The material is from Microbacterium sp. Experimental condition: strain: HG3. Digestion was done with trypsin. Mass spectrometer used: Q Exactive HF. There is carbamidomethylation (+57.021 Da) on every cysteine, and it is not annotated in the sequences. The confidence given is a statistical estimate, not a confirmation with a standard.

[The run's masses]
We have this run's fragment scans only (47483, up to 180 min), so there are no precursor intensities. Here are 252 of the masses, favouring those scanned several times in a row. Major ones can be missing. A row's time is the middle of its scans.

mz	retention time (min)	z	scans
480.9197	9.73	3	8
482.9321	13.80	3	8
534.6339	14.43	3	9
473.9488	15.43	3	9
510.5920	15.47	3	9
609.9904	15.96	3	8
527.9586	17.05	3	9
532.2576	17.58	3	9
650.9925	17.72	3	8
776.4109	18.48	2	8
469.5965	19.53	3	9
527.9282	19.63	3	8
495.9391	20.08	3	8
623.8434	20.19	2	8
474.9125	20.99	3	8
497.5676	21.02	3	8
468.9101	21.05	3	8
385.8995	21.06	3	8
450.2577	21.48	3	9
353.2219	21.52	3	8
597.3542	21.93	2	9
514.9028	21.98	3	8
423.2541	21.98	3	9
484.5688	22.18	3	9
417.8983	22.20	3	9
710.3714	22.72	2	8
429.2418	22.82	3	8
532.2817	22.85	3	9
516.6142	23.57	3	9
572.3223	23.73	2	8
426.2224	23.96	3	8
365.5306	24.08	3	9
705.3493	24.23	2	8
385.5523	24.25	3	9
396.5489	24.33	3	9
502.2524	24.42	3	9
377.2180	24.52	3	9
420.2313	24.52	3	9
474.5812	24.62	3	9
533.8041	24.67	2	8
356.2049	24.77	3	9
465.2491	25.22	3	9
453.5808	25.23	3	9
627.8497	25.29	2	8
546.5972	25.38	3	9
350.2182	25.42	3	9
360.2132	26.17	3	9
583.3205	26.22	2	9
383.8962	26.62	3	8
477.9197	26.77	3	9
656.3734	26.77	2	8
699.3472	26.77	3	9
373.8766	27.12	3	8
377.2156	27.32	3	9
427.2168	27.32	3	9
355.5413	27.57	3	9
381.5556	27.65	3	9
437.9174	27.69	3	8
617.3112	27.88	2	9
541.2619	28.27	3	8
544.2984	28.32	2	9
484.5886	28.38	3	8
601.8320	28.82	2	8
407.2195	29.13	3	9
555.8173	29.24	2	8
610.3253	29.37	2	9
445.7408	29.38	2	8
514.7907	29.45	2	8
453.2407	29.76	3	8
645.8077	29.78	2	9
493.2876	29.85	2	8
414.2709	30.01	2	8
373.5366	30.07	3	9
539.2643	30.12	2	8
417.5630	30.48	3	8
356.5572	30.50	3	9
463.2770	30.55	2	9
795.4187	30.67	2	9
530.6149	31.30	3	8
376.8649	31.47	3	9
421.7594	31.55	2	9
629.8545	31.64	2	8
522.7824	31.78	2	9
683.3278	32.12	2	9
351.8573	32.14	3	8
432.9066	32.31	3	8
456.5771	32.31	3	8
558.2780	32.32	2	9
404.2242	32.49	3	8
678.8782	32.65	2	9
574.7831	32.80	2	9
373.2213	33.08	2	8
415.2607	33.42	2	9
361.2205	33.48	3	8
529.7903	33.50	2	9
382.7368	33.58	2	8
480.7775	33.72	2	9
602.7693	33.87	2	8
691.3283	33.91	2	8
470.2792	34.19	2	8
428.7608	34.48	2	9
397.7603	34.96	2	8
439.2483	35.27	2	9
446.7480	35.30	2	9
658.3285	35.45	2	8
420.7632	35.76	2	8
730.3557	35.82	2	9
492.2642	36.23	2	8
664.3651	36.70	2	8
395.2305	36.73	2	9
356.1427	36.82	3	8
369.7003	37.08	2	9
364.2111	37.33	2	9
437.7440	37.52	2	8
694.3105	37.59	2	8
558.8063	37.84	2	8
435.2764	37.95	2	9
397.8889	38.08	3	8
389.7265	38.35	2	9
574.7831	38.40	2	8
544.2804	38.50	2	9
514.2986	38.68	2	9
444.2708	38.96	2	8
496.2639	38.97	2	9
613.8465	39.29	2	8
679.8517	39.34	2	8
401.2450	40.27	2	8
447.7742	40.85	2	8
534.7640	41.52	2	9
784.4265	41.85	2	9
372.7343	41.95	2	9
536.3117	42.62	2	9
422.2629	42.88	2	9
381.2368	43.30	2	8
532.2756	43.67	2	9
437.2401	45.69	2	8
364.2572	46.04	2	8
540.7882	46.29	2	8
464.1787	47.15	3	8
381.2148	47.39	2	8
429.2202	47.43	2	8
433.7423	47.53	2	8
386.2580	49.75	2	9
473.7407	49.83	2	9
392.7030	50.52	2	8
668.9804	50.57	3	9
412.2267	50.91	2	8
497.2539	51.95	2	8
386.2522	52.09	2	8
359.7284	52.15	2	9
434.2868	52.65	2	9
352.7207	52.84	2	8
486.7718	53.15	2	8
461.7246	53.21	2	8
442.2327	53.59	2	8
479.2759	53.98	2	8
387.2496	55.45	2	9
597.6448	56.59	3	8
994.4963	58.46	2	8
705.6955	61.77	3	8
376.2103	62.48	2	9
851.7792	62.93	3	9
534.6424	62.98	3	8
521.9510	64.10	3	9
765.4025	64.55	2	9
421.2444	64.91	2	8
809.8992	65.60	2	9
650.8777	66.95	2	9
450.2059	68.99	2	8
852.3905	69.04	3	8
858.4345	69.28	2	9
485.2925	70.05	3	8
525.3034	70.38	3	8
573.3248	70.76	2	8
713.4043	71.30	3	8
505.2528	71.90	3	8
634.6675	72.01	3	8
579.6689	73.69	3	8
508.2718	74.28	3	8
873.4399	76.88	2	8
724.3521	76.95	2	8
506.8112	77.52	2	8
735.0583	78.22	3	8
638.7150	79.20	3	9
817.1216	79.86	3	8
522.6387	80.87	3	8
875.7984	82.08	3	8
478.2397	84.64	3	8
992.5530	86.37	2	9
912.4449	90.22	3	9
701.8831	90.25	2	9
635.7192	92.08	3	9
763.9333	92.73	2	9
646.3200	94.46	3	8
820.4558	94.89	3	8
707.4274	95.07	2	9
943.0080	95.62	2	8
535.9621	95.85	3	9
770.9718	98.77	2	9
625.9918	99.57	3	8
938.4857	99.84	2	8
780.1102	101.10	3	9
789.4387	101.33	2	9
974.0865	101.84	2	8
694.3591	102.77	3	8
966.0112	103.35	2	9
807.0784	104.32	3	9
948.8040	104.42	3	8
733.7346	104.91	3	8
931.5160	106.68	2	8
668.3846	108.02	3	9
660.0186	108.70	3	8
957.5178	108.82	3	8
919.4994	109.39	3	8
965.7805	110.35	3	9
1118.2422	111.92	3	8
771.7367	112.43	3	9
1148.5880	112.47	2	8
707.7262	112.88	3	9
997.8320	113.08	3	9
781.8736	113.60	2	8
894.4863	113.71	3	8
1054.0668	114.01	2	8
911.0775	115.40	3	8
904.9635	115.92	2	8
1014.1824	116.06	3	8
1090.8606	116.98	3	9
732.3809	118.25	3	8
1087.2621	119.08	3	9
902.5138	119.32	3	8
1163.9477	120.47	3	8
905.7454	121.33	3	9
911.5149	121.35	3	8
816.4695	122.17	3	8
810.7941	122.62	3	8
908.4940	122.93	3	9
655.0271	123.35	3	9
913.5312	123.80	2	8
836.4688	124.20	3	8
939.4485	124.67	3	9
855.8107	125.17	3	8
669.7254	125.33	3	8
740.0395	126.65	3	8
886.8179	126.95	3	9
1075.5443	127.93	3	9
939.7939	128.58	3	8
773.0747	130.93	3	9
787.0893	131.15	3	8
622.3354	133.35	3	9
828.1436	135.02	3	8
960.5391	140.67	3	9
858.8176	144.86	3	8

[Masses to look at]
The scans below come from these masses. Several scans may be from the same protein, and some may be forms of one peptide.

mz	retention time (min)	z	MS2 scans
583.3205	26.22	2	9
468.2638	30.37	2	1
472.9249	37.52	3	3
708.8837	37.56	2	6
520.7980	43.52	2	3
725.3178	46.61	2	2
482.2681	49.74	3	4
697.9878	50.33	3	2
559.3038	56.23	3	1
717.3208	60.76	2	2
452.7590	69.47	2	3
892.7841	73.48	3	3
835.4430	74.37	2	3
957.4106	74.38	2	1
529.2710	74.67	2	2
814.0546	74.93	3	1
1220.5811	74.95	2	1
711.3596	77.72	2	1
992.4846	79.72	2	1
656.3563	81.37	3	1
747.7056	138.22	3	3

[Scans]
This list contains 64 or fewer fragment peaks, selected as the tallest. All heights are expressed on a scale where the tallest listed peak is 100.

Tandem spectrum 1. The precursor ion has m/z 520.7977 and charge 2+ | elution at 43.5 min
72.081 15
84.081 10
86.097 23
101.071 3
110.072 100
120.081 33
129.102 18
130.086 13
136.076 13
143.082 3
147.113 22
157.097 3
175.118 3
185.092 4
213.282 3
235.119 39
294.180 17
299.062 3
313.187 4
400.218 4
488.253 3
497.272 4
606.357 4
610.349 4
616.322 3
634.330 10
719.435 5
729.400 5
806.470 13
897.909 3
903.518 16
Hits:
1. HPSLAQIFK [very strong, 99%]
Protein: ATP-binding cassette domain-containing protein (F6W70_01015, A0AAD3X5W7, Microbacterium maritypicum)
Ions assigned:
72.081 15 unknown
84.081 10 imm. K-NH3
86.097 23 imm. L/I
101.071 3 imm. Q
110.072 100 imm. H
120.081 33 imm. F
129.102 18 y1-H2O
130.086 13 y1-NH3
136.076 13 unknown
143.082 3 unknown
147.113 22 y1
157.097 3 int PS-CO
175.118 3 unknown
185.092 4 int PS
213.282 3 unknown
235.119 39 b2
294.180 17 y2
299.062 3 unknown
313.187 4 int LAQ
400.218 4 int SLAQ
488.253 3 b5-H2O
497.272 4 int PSLAQ
606.357 4 y5
610.349 4 int PSLAQI
616.322 3 b6-H2O
634.330 10 b6
719.435 5 y6
729.400 5 b7-H2O
806.470 13 y7
897.909 3 unknown
903.518 16 y8

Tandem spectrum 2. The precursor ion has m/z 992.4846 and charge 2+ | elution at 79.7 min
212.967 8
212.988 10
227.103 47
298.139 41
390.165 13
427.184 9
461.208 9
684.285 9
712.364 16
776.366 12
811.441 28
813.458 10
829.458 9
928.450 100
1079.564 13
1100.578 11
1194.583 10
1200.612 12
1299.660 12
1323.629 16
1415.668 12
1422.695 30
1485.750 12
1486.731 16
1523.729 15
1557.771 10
Hits:
1. YPEATVEDSYAIQGVWR [strong, 90%]
Protein: Fumarylacetoacetate hydrolase family protein (NMQ05_05650, A0ACD4B9J6, Microbacterium maritypicum)
Ions assigned:
212.967 8 unknown
212.988 10 unknown
227.103 47 unknown
298.139 41 int PEA
390.165 13 b3
427.184 9 unknown
461.208 9 b4
684.285 9 unknown
712.364 16 unknown
776.366 12 unknown
811.441 28 unknown
813.458 10 unknown
829.458 9 y7
928.450 100 unknown
1079.564 13 y9
1100.578 11 unknown
1194.583 10 y10
1200.612 12 unknown
1299.660 12 unknown
1323.629 16 y11
1415.668 12 unknown
1422.695 30 y12
1485.750 12 unknown
1486.731 16 unknown
1523.729 15 y13
1557.771 10 unknown

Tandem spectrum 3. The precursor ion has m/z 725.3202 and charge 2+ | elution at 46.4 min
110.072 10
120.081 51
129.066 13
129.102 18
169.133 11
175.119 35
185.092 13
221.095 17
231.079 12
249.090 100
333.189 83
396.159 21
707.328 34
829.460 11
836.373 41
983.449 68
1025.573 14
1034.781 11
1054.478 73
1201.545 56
Hits:
1. M[+15.9949]TFAFESTADGTR [very strong, 99%]
Ions assigned:
110.072 10 unknown
120.081 51 imm. F
129.066 13 unknown
129.102 18 unknown
169.133 11 unknown
175.119 35 y1
185.092 13 b2-CH4SO
221.095 17 a2
231.079 12 b2-H2O
249.090 100 b2
333.189 83 y3
396.159 21 b3
707.328 34 y7
829.460 11 unknown
836.373 41 y8
983.449 68 y9
1025.573 14 unknown
1034.781 11 unknown
1054.478 73 y10
1201.545 56 y11

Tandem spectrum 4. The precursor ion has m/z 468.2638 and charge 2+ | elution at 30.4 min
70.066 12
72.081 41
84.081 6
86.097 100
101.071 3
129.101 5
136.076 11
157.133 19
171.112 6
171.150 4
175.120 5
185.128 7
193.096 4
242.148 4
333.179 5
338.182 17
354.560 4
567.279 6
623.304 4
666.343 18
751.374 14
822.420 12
Hits:
1. LGVVAYGEK [very strong, 99%]
Ions assigned:
70.066 12 unknown
72.081 41 imm. V
84.081 6 imm. K-NH3
86.097 100 imm. L/I
101.071 3 unknown
129.101 5 y1-H2O
136.076 11 imm. Y
157.133 19 unknown
171.112 6 b2
171.150 4 unknown
175.120 5 unknown
185.128 7 unknown
193.096 4 unknown
242.148 4 unknown
333.179 5 y3
338.182 17 unknown
354.560 4 unknown
567.279 6 y5
623.304 4 unknown
666.343 18 y6
751.374 14 unknown
822.420 12 y8

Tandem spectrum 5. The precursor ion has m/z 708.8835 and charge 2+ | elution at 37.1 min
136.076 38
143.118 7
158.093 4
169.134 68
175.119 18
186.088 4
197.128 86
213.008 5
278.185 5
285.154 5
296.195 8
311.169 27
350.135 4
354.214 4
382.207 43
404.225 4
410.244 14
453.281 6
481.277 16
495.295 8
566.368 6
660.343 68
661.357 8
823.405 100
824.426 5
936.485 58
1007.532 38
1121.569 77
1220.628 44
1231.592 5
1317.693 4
Hits:
1. VPVNALYGAQTQR [very strong, 99%]
Protein: Fumarate hydratase class II (fumC, A0AAD3X3T4, Microbacterium maritypicum)
Ions assigned:
136.076 38 imm. Y
143.118 7 unknown
158.093 4 y1-NH3
169.134 68 a2
175.119 18 y1
186.088 4 int NA
197.128 86 b2
213.008 5 unknown
278.185 5 b3-H2O
285.154 5 int VNA
296.195 8 b3
311.169 27 int PVN
350.135 4 unknown
354.214 4 unknown
382.207 43 int PVNA
404.225 4 y3
410.244 14 b4
453.281 6 a5
481.277 16 b5
495.295 8 int PVNAL
566.368 6 unknown
660.343 68 y6
661.357 8 unknown
823.405 100 y7
824.426 5 unknown
936.485 58 y8
1007.532 38 y9
1121.569 77 y10
1220.628 44 y11
1231.592 5 unknown
1317.693 4 y12

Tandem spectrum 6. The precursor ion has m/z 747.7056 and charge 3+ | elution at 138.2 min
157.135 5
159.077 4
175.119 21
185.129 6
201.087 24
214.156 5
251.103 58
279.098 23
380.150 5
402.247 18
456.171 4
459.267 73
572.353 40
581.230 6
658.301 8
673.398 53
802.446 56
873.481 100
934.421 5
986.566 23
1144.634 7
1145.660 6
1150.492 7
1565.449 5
Hits: unknown

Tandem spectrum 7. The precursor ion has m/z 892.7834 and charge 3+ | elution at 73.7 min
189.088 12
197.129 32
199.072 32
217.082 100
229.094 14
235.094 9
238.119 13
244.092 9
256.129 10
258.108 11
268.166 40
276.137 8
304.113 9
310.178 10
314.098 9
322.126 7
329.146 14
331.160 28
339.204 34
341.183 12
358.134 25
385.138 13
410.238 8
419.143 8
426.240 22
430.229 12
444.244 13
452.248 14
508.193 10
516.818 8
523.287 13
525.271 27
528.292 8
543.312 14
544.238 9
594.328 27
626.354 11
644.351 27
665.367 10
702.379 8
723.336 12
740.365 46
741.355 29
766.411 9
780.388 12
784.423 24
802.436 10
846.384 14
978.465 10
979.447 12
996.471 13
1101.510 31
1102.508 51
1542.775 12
Hits: no peptide assigned

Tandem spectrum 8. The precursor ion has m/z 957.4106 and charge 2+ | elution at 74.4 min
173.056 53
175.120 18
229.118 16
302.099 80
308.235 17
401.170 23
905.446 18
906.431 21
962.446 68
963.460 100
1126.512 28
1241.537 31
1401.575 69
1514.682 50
Hits:
1. GDEVLCDYGPMGTIACR [strong, 90%]
Protein: Fumarylacetoacetate hydrolase family protein (NMQ05_05650, A0ACD4B9J6, Microbacterium maritypicum)
Ions assigned:
173.056 53 b2
175.120 18 y1
229.118 16 int EV
302.099 80 b3
308.235 17 unknown
401.170 23 b4
905.446 18 y8
906.431 21 unknown
962.446 68 y9
963.460 100 unknown
1126.512 28 unknown
1241.537 31 unknown
1401.575 69 unknown
1514.682 50 unknown

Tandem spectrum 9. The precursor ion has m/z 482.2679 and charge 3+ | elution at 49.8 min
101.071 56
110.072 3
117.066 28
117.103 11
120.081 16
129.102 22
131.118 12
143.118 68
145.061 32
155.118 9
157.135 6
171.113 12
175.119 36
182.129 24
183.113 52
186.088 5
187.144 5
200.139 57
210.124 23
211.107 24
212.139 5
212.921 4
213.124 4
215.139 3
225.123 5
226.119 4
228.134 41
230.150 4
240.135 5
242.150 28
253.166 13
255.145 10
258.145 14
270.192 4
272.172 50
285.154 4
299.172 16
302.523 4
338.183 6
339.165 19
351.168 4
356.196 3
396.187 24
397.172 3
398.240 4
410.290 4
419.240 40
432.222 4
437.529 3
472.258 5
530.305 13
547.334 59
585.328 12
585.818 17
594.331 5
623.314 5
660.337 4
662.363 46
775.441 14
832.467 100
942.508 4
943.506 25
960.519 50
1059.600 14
Hits:
1. SGIQVQGLDKFPR [very strong, 99%]
Ions assigned:
101.071 56 imm. Q
110.072 3 unknown
117.066 28 a2
117.103 11 unknown
120.081 16 imm. F
129.102 22 unknown
131.118 12 unknown
143.118 68 int GI-CO
145.061 32 b2
155.118 9 unknown
157.135 6 unknown
171.113 12 int GI
175.119 36 y1
182.129 24 unknown
183.113 52 unknown
186.088 5 int QG
187.144 5 unknown
200.139 57 int QV-CO
210.124 23 y3^2
211.107 24 unknown
212.139 5 unknown
212.921 4 unknown
213.124 4 unknown
215.139 3 unknown
225.123 5 unknown
226.119 4 unknown
228.134 41 int QV
230.150 4 a3
240.135 5 b3-H2O
242.150 28 int IQ
253.166 13 unknown
255.145 10 y2-NH3
258.145 14 b3
270.192 4 unknown
272.172 50 y2
285.154 4 int VQG
299.172 16 int GIQ
302.523 4 unknown
338.183 6 unknown
339.165 19 unknown
351.168 4 unknown
356.196 3 unknown
396.187 24 unknown
397.172 3 unknown
398.240 4 int GIQV
410.290 4 unknown
419.240 40 y3
432.222 4 unknown
437.529 3 unknown
472.258 5 y8-NH3^2
530.305 13 y9^2
547.334 59 y4
585.328 12 y10-H2O^2
585.818 17 y10-NH3^2
594.331 5 y10^2
623.314 5 unknown
660.337 4 unknown
662.363 46 y5
775.441 14 y6
832.467 100 y7
942.508 4 y8-H2O
943.506 25 y8-NH3
960.519 50 y8
1059.600 14 y9

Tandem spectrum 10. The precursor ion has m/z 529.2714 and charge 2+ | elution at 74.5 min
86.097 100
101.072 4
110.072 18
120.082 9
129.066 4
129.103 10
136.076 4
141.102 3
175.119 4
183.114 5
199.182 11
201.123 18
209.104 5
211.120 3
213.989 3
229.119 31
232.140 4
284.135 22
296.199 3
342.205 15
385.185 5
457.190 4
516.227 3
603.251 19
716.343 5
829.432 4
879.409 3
Hits:
1. LDLLSMTHAG [very strong, 99%]
Protein: a variant or close relative of Fumarate hydratase class II (fumC, A0AAD3X3T4, Microbacterium maritypicum)
Ions assigned:
86.097 100 imm. L/I
101.072 4 unknown
110.072 18 imm. H
120.082 9 unknown
129.066 4 y2-H2O
129.103 10 unknown
136.076 4 unknown
141.102 3 unknown
175.119 4 unknown
183.114 5 unknown
199.182 11 unknown
201.123 18 a2
209.104 5 int HA
211.120 3 unknown
213.989 3 unknown
229.119 31 b2
232.140 4 unknown
284.135 22 y3
296.199 3 unknown
342.205 15 b3
385.185 5 y4
457.190 4 int SMTH
516.227 3 y5
603.251 19 y6
716.343 5 y7
829.432 4 y8
879.409 3 unknown

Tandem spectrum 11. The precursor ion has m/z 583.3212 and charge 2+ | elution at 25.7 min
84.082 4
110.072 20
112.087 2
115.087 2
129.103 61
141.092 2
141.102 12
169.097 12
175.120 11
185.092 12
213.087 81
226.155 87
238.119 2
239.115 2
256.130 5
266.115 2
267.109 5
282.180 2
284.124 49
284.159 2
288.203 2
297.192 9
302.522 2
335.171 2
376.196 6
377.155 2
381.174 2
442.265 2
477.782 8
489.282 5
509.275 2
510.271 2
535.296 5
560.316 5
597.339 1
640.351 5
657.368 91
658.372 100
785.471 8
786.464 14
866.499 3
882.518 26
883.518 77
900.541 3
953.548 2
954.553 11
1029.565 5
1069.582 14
Hits:
1. PDAPKPALGGSR [very strong, 99%]
Ions assigned:
84.082 4 imm. K-NH3
110.072 20 unknown
112.087 2 imm. R-NH3
115.087 2 unknown
129.103 61 unknown
141.092 2 unknown
141.102 12 unknown
169.097 12 unknown
175.120 11 y1
185.092 12 a2
213.087 81 b2
226.155 87 unknown
238.119 2 unknown
239.115 2 unknown
256.130 5 a3
266.115 2 b3-H2O
267.109 5 unknown
282.180 2 int PAL
284.124 49 b3
284.159 2 unknown
288.203 2 unknown
297.192 9 int APK
302.522 2 unknown
335.171 2 unknown
376.196 6 y4
377.155 2 unknown
381.174 2 b4
442.265 2 unknown
477.782 8 unknown
489.282 5 y5
509.275 2 b5
510.271 2 unknown
535.296 5 unknown
560.316 5 y6
597.339 1 unknown
640.351 5 y7-NH3
657.368 91 y7
658.372 100 unknown
785.471 8 y8
786.464 14 unknown
866.499 3 unknown
882.518 26 y9
883.518 77 unknown
900.541 3 unknown
953.548 2 y10
954.553 11 unknown
1029.565 5 unknown
1069.582 14 unknown

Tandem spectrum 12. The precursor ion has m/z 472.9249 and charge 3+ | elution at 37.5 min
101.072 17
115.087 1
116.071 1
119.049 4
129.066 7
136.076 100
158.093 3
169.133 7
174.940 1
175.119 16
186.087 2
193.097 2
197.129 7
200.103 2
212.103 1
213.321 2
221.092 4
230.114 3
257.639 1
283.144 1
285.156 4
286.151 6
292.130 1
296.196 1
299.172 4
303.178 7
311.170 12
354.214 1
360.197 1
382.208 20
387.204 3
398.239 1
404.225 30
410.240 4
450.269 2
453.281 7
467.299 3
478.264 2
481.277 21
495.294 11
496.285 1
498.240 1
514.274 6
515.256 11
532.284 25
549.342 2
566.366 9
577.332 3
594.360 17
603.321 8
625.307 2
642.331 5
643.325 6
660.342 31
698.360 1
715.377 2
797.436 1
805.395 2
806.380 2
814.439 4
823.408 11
Same neutral mass as scan 5, at another charge and at about the same time. Recurring here: that scan's b2, b3, b4, b5, y1, y3, y6 and y7.
Hits:
1. VPVNALYGAQTQR [very strong, 99%]
Protein: Fumarate hydratase class II (fumC, A0AAD3X3T4, Microbacterium maritypicum)
Ions assigned:
101.072 17 imm. Q
115.087 1 unknown
116.071 1 unknown
119.049 4 unknown
129.066 7 int GA
136.076 100 imm. Y
158.093 3 y1-NH3
169.133 7 a2
174.940 1 unknown
175.119 16 y1
186.087 2 int NA
193.097 2 int YG-CO
197.129 7 b2
200.103 2 int AQ
212.103 1 int QT-H2O
213.321 2 unknown
221.092 4 int YG
230.114 3 int QT
257.639 1 y4-H2O^2
283.144 1 unknown
285.156 4 int VNA
286.151 6 y2-NH3
292.130 1 int YGA
296.196 1 b3
299.172 4 int NAL
303.178 7 y2
311.170 12 int PVN
354.214 1 unknown
360.197 1 unknown
382.208 20 int PVNA
387.204 3 unknown
398.239 1 int VNAL
404.225 30 y3
410.240 4 b4
450.269 2 unknown
453.281 7 a5
467.299 3 unknown
478.264 2 unknown
481.277 21 b5
495.294 11 int PVNAL
496.285 1 unknown
498.240 1 unknown
514.274 6 y4-H2O
515.256 11 y4-NH3
532.284 25 y4
549.342 2 unknown
566.366 9 a6
577.332 3 b6-NH3
594.360 17 b6
603.321 8 y5
625.307 2 unknown
642.331 5 y6-H2O
643.325 6 unknown
660.342 31 y6
698.360 1 unknown
715.377 2 unknown
797.436 1 unknown
805.395 2 y7-H2O
806.380 2 y7-NH3
814.439 4 b8
823.408 11 y7

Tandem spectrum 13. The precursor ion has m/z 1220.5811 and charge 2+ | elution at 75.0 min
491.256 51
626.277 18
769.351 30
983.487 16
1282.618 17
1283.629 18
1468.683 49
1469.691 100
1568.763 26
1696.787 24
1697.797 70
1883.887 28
Hits:
1. EVAEGASVEVGEGELTIYDNTTR as its M+1 isotope [strong, 90%]
Ions assigned:
491.256 51 y4
626.277 18 b7-H2O
769.351 30 y6
983.487 16 y8
1282.618 17 y11
1283.629 18 y11 iso1
1468.683 49 y13
1469.691 100 y13 iso1
1568.763 26 unknown
1696.787 24 y15
1697.797 70 y15 iso1
1883.887 28 unknown

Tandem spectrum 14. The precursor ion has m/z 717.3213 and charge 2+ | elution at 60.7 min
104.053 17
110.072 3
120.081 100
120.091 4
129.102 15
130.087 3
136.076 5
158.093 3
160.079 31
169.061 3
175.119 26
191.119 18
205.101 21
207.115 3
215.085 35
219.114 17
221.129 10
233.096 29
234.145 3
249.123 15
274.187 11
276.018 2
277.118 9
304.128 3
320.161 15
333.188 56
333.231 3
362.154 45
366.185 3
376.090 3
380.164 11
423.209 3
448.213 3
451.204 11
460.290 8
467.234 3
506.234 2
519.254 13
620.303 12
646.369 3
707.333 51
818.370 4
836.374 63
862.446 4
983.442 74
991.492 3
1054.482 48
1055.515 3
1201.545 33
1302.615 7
Relative to scan 3, the neutral mass is about 16.00 Da lighter. Shared peaks include scan 3's y1, y3, y7, y8, y9, y10 and y11. Shifted by that mass: that scan's b2 to 233.096, b3 to 380.164.
Hits:
1. MTFAFESTADGTR [very strong, 99%]
Ions assigned:
104.053 17 imm. M
110.072 3 unknown
120.081 100 imm. F
120.091 4 unknown
129.102 15 unknown
130.087 3 unknown
136.076 5 unknown
158.093 3 y1-NH3
160.079 31 unknown
169.061 3 unknown
175.119 26 y1
191.119 18 int FA-CO
205.101 21 a2
207.115 3 unknown
215.085 35 b2-H2O
219.114 17 int FA
221.129 10 int TF-CO
233.096 29 b2
234.145 3 unknown
249.123 15 int TF
274.187 11 unknown
276.018 2 unknown
277.118 9 int FE
304.128 3 unknown
320.161 15 int TFA
333.188 56 y3
333.231 3 unknown
362.154 45 b3-H2O
366.185 3 int FAF
376.090 3 unknown
380.164 11 b3
423.209 3 a4
448.213 3 y4
451.204 11 b4
460.290 8 unknown
467.234 3 unknown
506.234 2 unknown
519.254 13 y5
620.303 12 y6
646.369 3 unknown
707.333 51 y7
818.370 4 y8-H2O
836.374 63 y8
862.446 4 unknown
983.442 74 y9
991.492 3 unknown
1054.482 48 y10
1055.515 3 unknown
1201.545 33 y11
1302.615 7 y12

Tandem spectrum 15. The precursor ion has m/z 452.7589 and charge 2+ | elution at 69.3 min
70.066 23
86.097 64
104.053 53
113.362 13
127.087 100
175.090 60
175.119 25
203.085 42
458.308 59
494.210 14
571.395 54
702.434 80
Hits:
1. AMMIGLLR [very strong, 99%]
Ions assigned:
70.066 23 unknown
86.097 64 imm. L/I
104.053 53 imm. M
113.362 13 unknown
127.087 100 unknown
175.090 60 a2
175.119 25 y1
203.085 42 b2
458.308 59 y4
494.210 14 unknown
571.395 54 y5
702.434 80 y6

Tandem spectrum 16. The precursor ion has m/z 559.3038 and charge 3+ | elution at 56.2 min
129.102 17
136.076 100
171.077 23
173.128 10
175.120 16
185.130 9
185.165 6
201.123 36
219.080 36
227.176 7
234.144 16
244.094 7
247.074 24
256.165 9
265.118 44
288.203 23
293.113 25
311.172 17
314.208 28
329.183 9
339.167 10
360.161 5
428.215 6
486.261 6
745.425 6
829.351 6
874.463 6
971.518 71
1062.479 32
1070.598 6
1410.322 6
Hits:
1. YESLLVPEDVKVER [strong, 90%]
Protein: GntR family transcriptional regulator (F6W70_11030, A0AAD3ZXJ8, Microbacterium maritypicum)
Ions assigned:
129.102 17 unknown
136.076 100 imm. Y
171.077 23 unknown
173.128 10 int SL-CO
175.120 16 y1
185.130 9 unknown
185.165 6 unknown
201.123 36 int SL
219.080 36 unknown
227.176 7 int LL
234.144 16 unknown
244.094 7 unknown
247.074 24 unknown
256.165 9 unknown
265.118 44 a2
288.203 23 unknown
293.113 25 b2
311.172 17 unknown
314.208 28 int SLL
329.183 9 unknown
339.167 10 unknown
360.161 5 unknown
428.215 6 unknown
486.261 6 y8^2
745.425 6 y6
829.351 6 unknown
874.463 6 y7
971.518 71 y8
1062.479 32 unknown
1070.598 6 y9
1410.322 6 unknown

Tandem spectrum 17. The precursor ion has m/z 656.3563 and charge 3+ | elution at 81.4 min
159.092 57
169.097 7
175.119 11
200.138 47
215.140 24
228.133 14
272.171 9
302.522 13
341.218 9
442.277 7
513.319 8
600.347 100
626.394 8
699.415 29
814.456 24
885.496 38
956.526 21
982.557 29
Hits:
1. NLLANAAQSQAWVPSIQR [strong, 90%]
Ions assigned:
159.092 57 imm. W
169.097 7 unknown
175.119 11 y1
200.138 47 a2
215.140 24 unknown
228.133 14 b2
272.171 9 unknown
302.522 13 unknown
341.218 9 b3
442.277 7 unknown
513.319 8 unknown
600.347 100 y5
626.394 8 unknown
699.415 29 y6
814.456 24 unknown
885.496 38 y7
956.526 21 y8
982.557 29 unknown

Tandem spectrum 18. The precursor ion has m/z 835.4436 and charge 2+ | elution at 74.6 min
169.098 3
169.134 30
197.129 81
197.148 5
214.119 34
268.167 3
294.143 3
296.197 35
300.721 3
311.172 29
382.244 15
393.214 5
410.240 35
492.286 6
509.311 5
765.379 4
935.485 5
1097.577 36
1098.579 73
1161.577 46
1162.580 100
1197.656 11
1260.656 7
Hits:
1. VNPVVPEAVLM[+15.9949]VCAR [strong, 90%]
Protein: Fumarate hydratase class II (fumC, A0AAD3X3T4, Microbacterium maritypicum)
Ions assigned:
169.098 3 unknown
169.134 30 unknown
197.129 81 unknown
197.148 5 unknown
214.119 34 b2
268.167 3 unknown
294.143 3 b3-NH3
296.197 35 int PVV
300.721 3 unknown
311.172 29 b3
382.244 15 a4
393.214 5 b4-NH3
410.240 35 b4
492.286 6 b5-NH3
509.311 5 b5
765.379 4 y6
935.485 5 y8
1097.577 36 y10-CH4SO
1098.579 73 unknown
1161.577 46 y10
1162.580 100 unknown
1197.656 11 unknown
1260.656 7 y11

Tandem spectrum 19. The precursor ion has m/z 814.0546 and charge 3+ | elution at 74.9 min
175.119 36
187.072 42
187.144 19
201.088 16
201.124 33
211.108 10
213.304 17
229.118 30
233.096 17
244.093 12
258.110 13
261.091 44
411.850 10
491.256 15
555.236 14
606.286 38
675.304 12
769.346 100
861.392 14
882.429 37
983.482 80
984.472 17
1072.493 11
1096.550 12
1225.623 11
Hits:
1. EVAEGASVEVGEGELTIYDNTTR as its M+1 isotope [strong, 90%]
Ions assigned:
175.119 36 y1
187.072 42 int EG
187.144 19 unknown
201.088 16 int AE
201.124 33 a2
211.108 10 b2-H2O
213.304 17 unknown
229.118 30 b2
233.096 17 unknown
244.093 12 int GEG
258.110 13 int AEG
261.091 44 unknown
411.850 10 unknown
491.256 15 y4
555.236 14 unknown
606.286 38 y5
675.304 12 unknown
769.346 100 y6
861.392 14 unknown
882.429 37 y7
983.482 80 y8
984.472 17 unknown
1072.493 11 unknown
1096.550 12 y9
1225.623 11 unknown

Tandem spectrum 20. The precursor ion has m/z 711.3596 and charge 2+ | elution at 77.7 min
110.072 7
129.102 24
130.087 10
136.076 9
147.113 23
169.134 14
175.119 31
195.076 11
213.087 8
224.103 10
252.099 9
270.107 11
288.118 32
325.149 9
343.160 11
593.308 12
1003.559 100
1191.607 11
Hits:
1. ETGMPVTLGFVDR [strong, 90%]
Protein: Acyl-phosphate glycerol 3-phosphate acyltransferase (F6W70_05325, A0AAD3ZZC2, Microbacterium maritypicum)
Ions assigned:
110.072 7 unknown
129.102 24 unknown
130.087 10 unknown
136.076 9 unknown
147.113 23 unknown
169.134 14 unknown
175.119 31 y1
195.076 11 unknown
213.087 8 b2-H2O
224.103 10 unknown
252.099 9 unknown
270.107 11 b3-H2O
288.118 32 b3
325.149 9 unknown
343.160 11 unknown
593.308 12 y5
1003.559 100 y9
1191.607 11 y11

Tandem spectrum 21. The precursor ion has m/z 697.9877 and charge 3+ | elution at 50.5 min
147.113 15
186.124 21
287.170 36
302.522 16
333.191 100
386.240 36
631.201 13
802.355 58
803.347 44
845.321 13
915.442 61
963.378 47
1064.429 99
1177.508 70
Hits:
1. TGKVDEDGILTCSMHDWK [very strong, 99%]
Ions assigned:
147.113 15 y1
186.124 21 int GK
287.170 36 b3
302.522 16 unknown
333.191 100 y2
386.240 36 b4
631.201 13 unknown
802.355 58 b8
803.347 44 y6
845.321 13 unknown
915.442 61 b9
963.378 47 y7
1064.429 99 y8
1177.508 70 y9

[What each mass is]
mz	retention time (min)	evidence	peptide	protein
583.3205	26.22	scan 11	PDAPKPALGGSR	-
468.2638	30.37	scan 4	LGVVAYGEK	-
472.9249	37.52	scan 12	VPVNALYGAQTQR	fumC
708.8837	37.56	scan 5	VPVNALYGAQTQR	fumC
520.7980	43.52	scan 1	HPSLAQIFK	ATP-binding cassette domain-containing protein (A0AAD3X5W7)
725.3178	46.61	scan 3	M[+15.9949]TFAFESTADGTR	-
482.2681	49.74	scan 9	SGIQVQGLDKFPR	-
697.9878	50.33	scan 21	TGKVDEDGILTCSMHDWK	-
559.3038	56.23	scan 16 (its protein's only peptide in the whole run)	YESLLVPEDVKVER	GntR family transcriptional regulator (A0AAD3ZXJ8) (rests on one peptide)
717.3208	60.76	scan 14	MTFAFESTADGTR	-
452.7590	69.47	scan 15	AMMIGLLR	-
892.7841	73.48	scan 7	unknown	-
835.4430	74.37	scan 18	VNPVVPEAVLM[+15.9949]VCAR	fumC
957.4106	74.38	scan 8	GDEVLCDYGPMGTIACR	Fumarylacetoacetate hydrolase family protein (A0ACD4B9J6)
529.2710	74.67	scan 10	LDLLSMTHAG	a variant or close relative of fumC
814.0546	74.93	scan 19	EVAEGASVEVGEGELTIYDNTTR as its M+1 isotope	-
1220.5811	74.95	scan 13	EVAEGASVEVGEGELTIYDNTTR as its M+1 isotope	-
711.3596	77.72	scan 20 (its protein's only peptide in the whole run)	ETGMPVTLGFVDR	Acyl-phosphate glycerol 3-phosphate acyltransferase (A0AAD3ZZC2) (rests on one peptide)
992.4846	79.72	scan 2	YPEATVEDSYAIQGVWR	Fumarylacetoacetate hydrolase family protein (A0ACD4B9J6)
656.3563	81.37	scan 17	NLLANAAQSQAWVPSIQR	-
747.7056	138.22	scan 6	unknown	-

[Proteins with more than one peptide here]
- Scans 2 and 8: 2 peptides of Fumarylacetoacetate hydrolase family protein (NMQ05_05650, A0ACD4B9J6, Microbacterium maritypicum). These scans cover residues 31-47 and 243-259 of its 261 residues.
- Scans 5, 10, 12 and 18: 3 peptides of Fumarate hydratase class II (fumC, A0AAD3X3T4, Microbacterium maritypicum) or of its close relatives.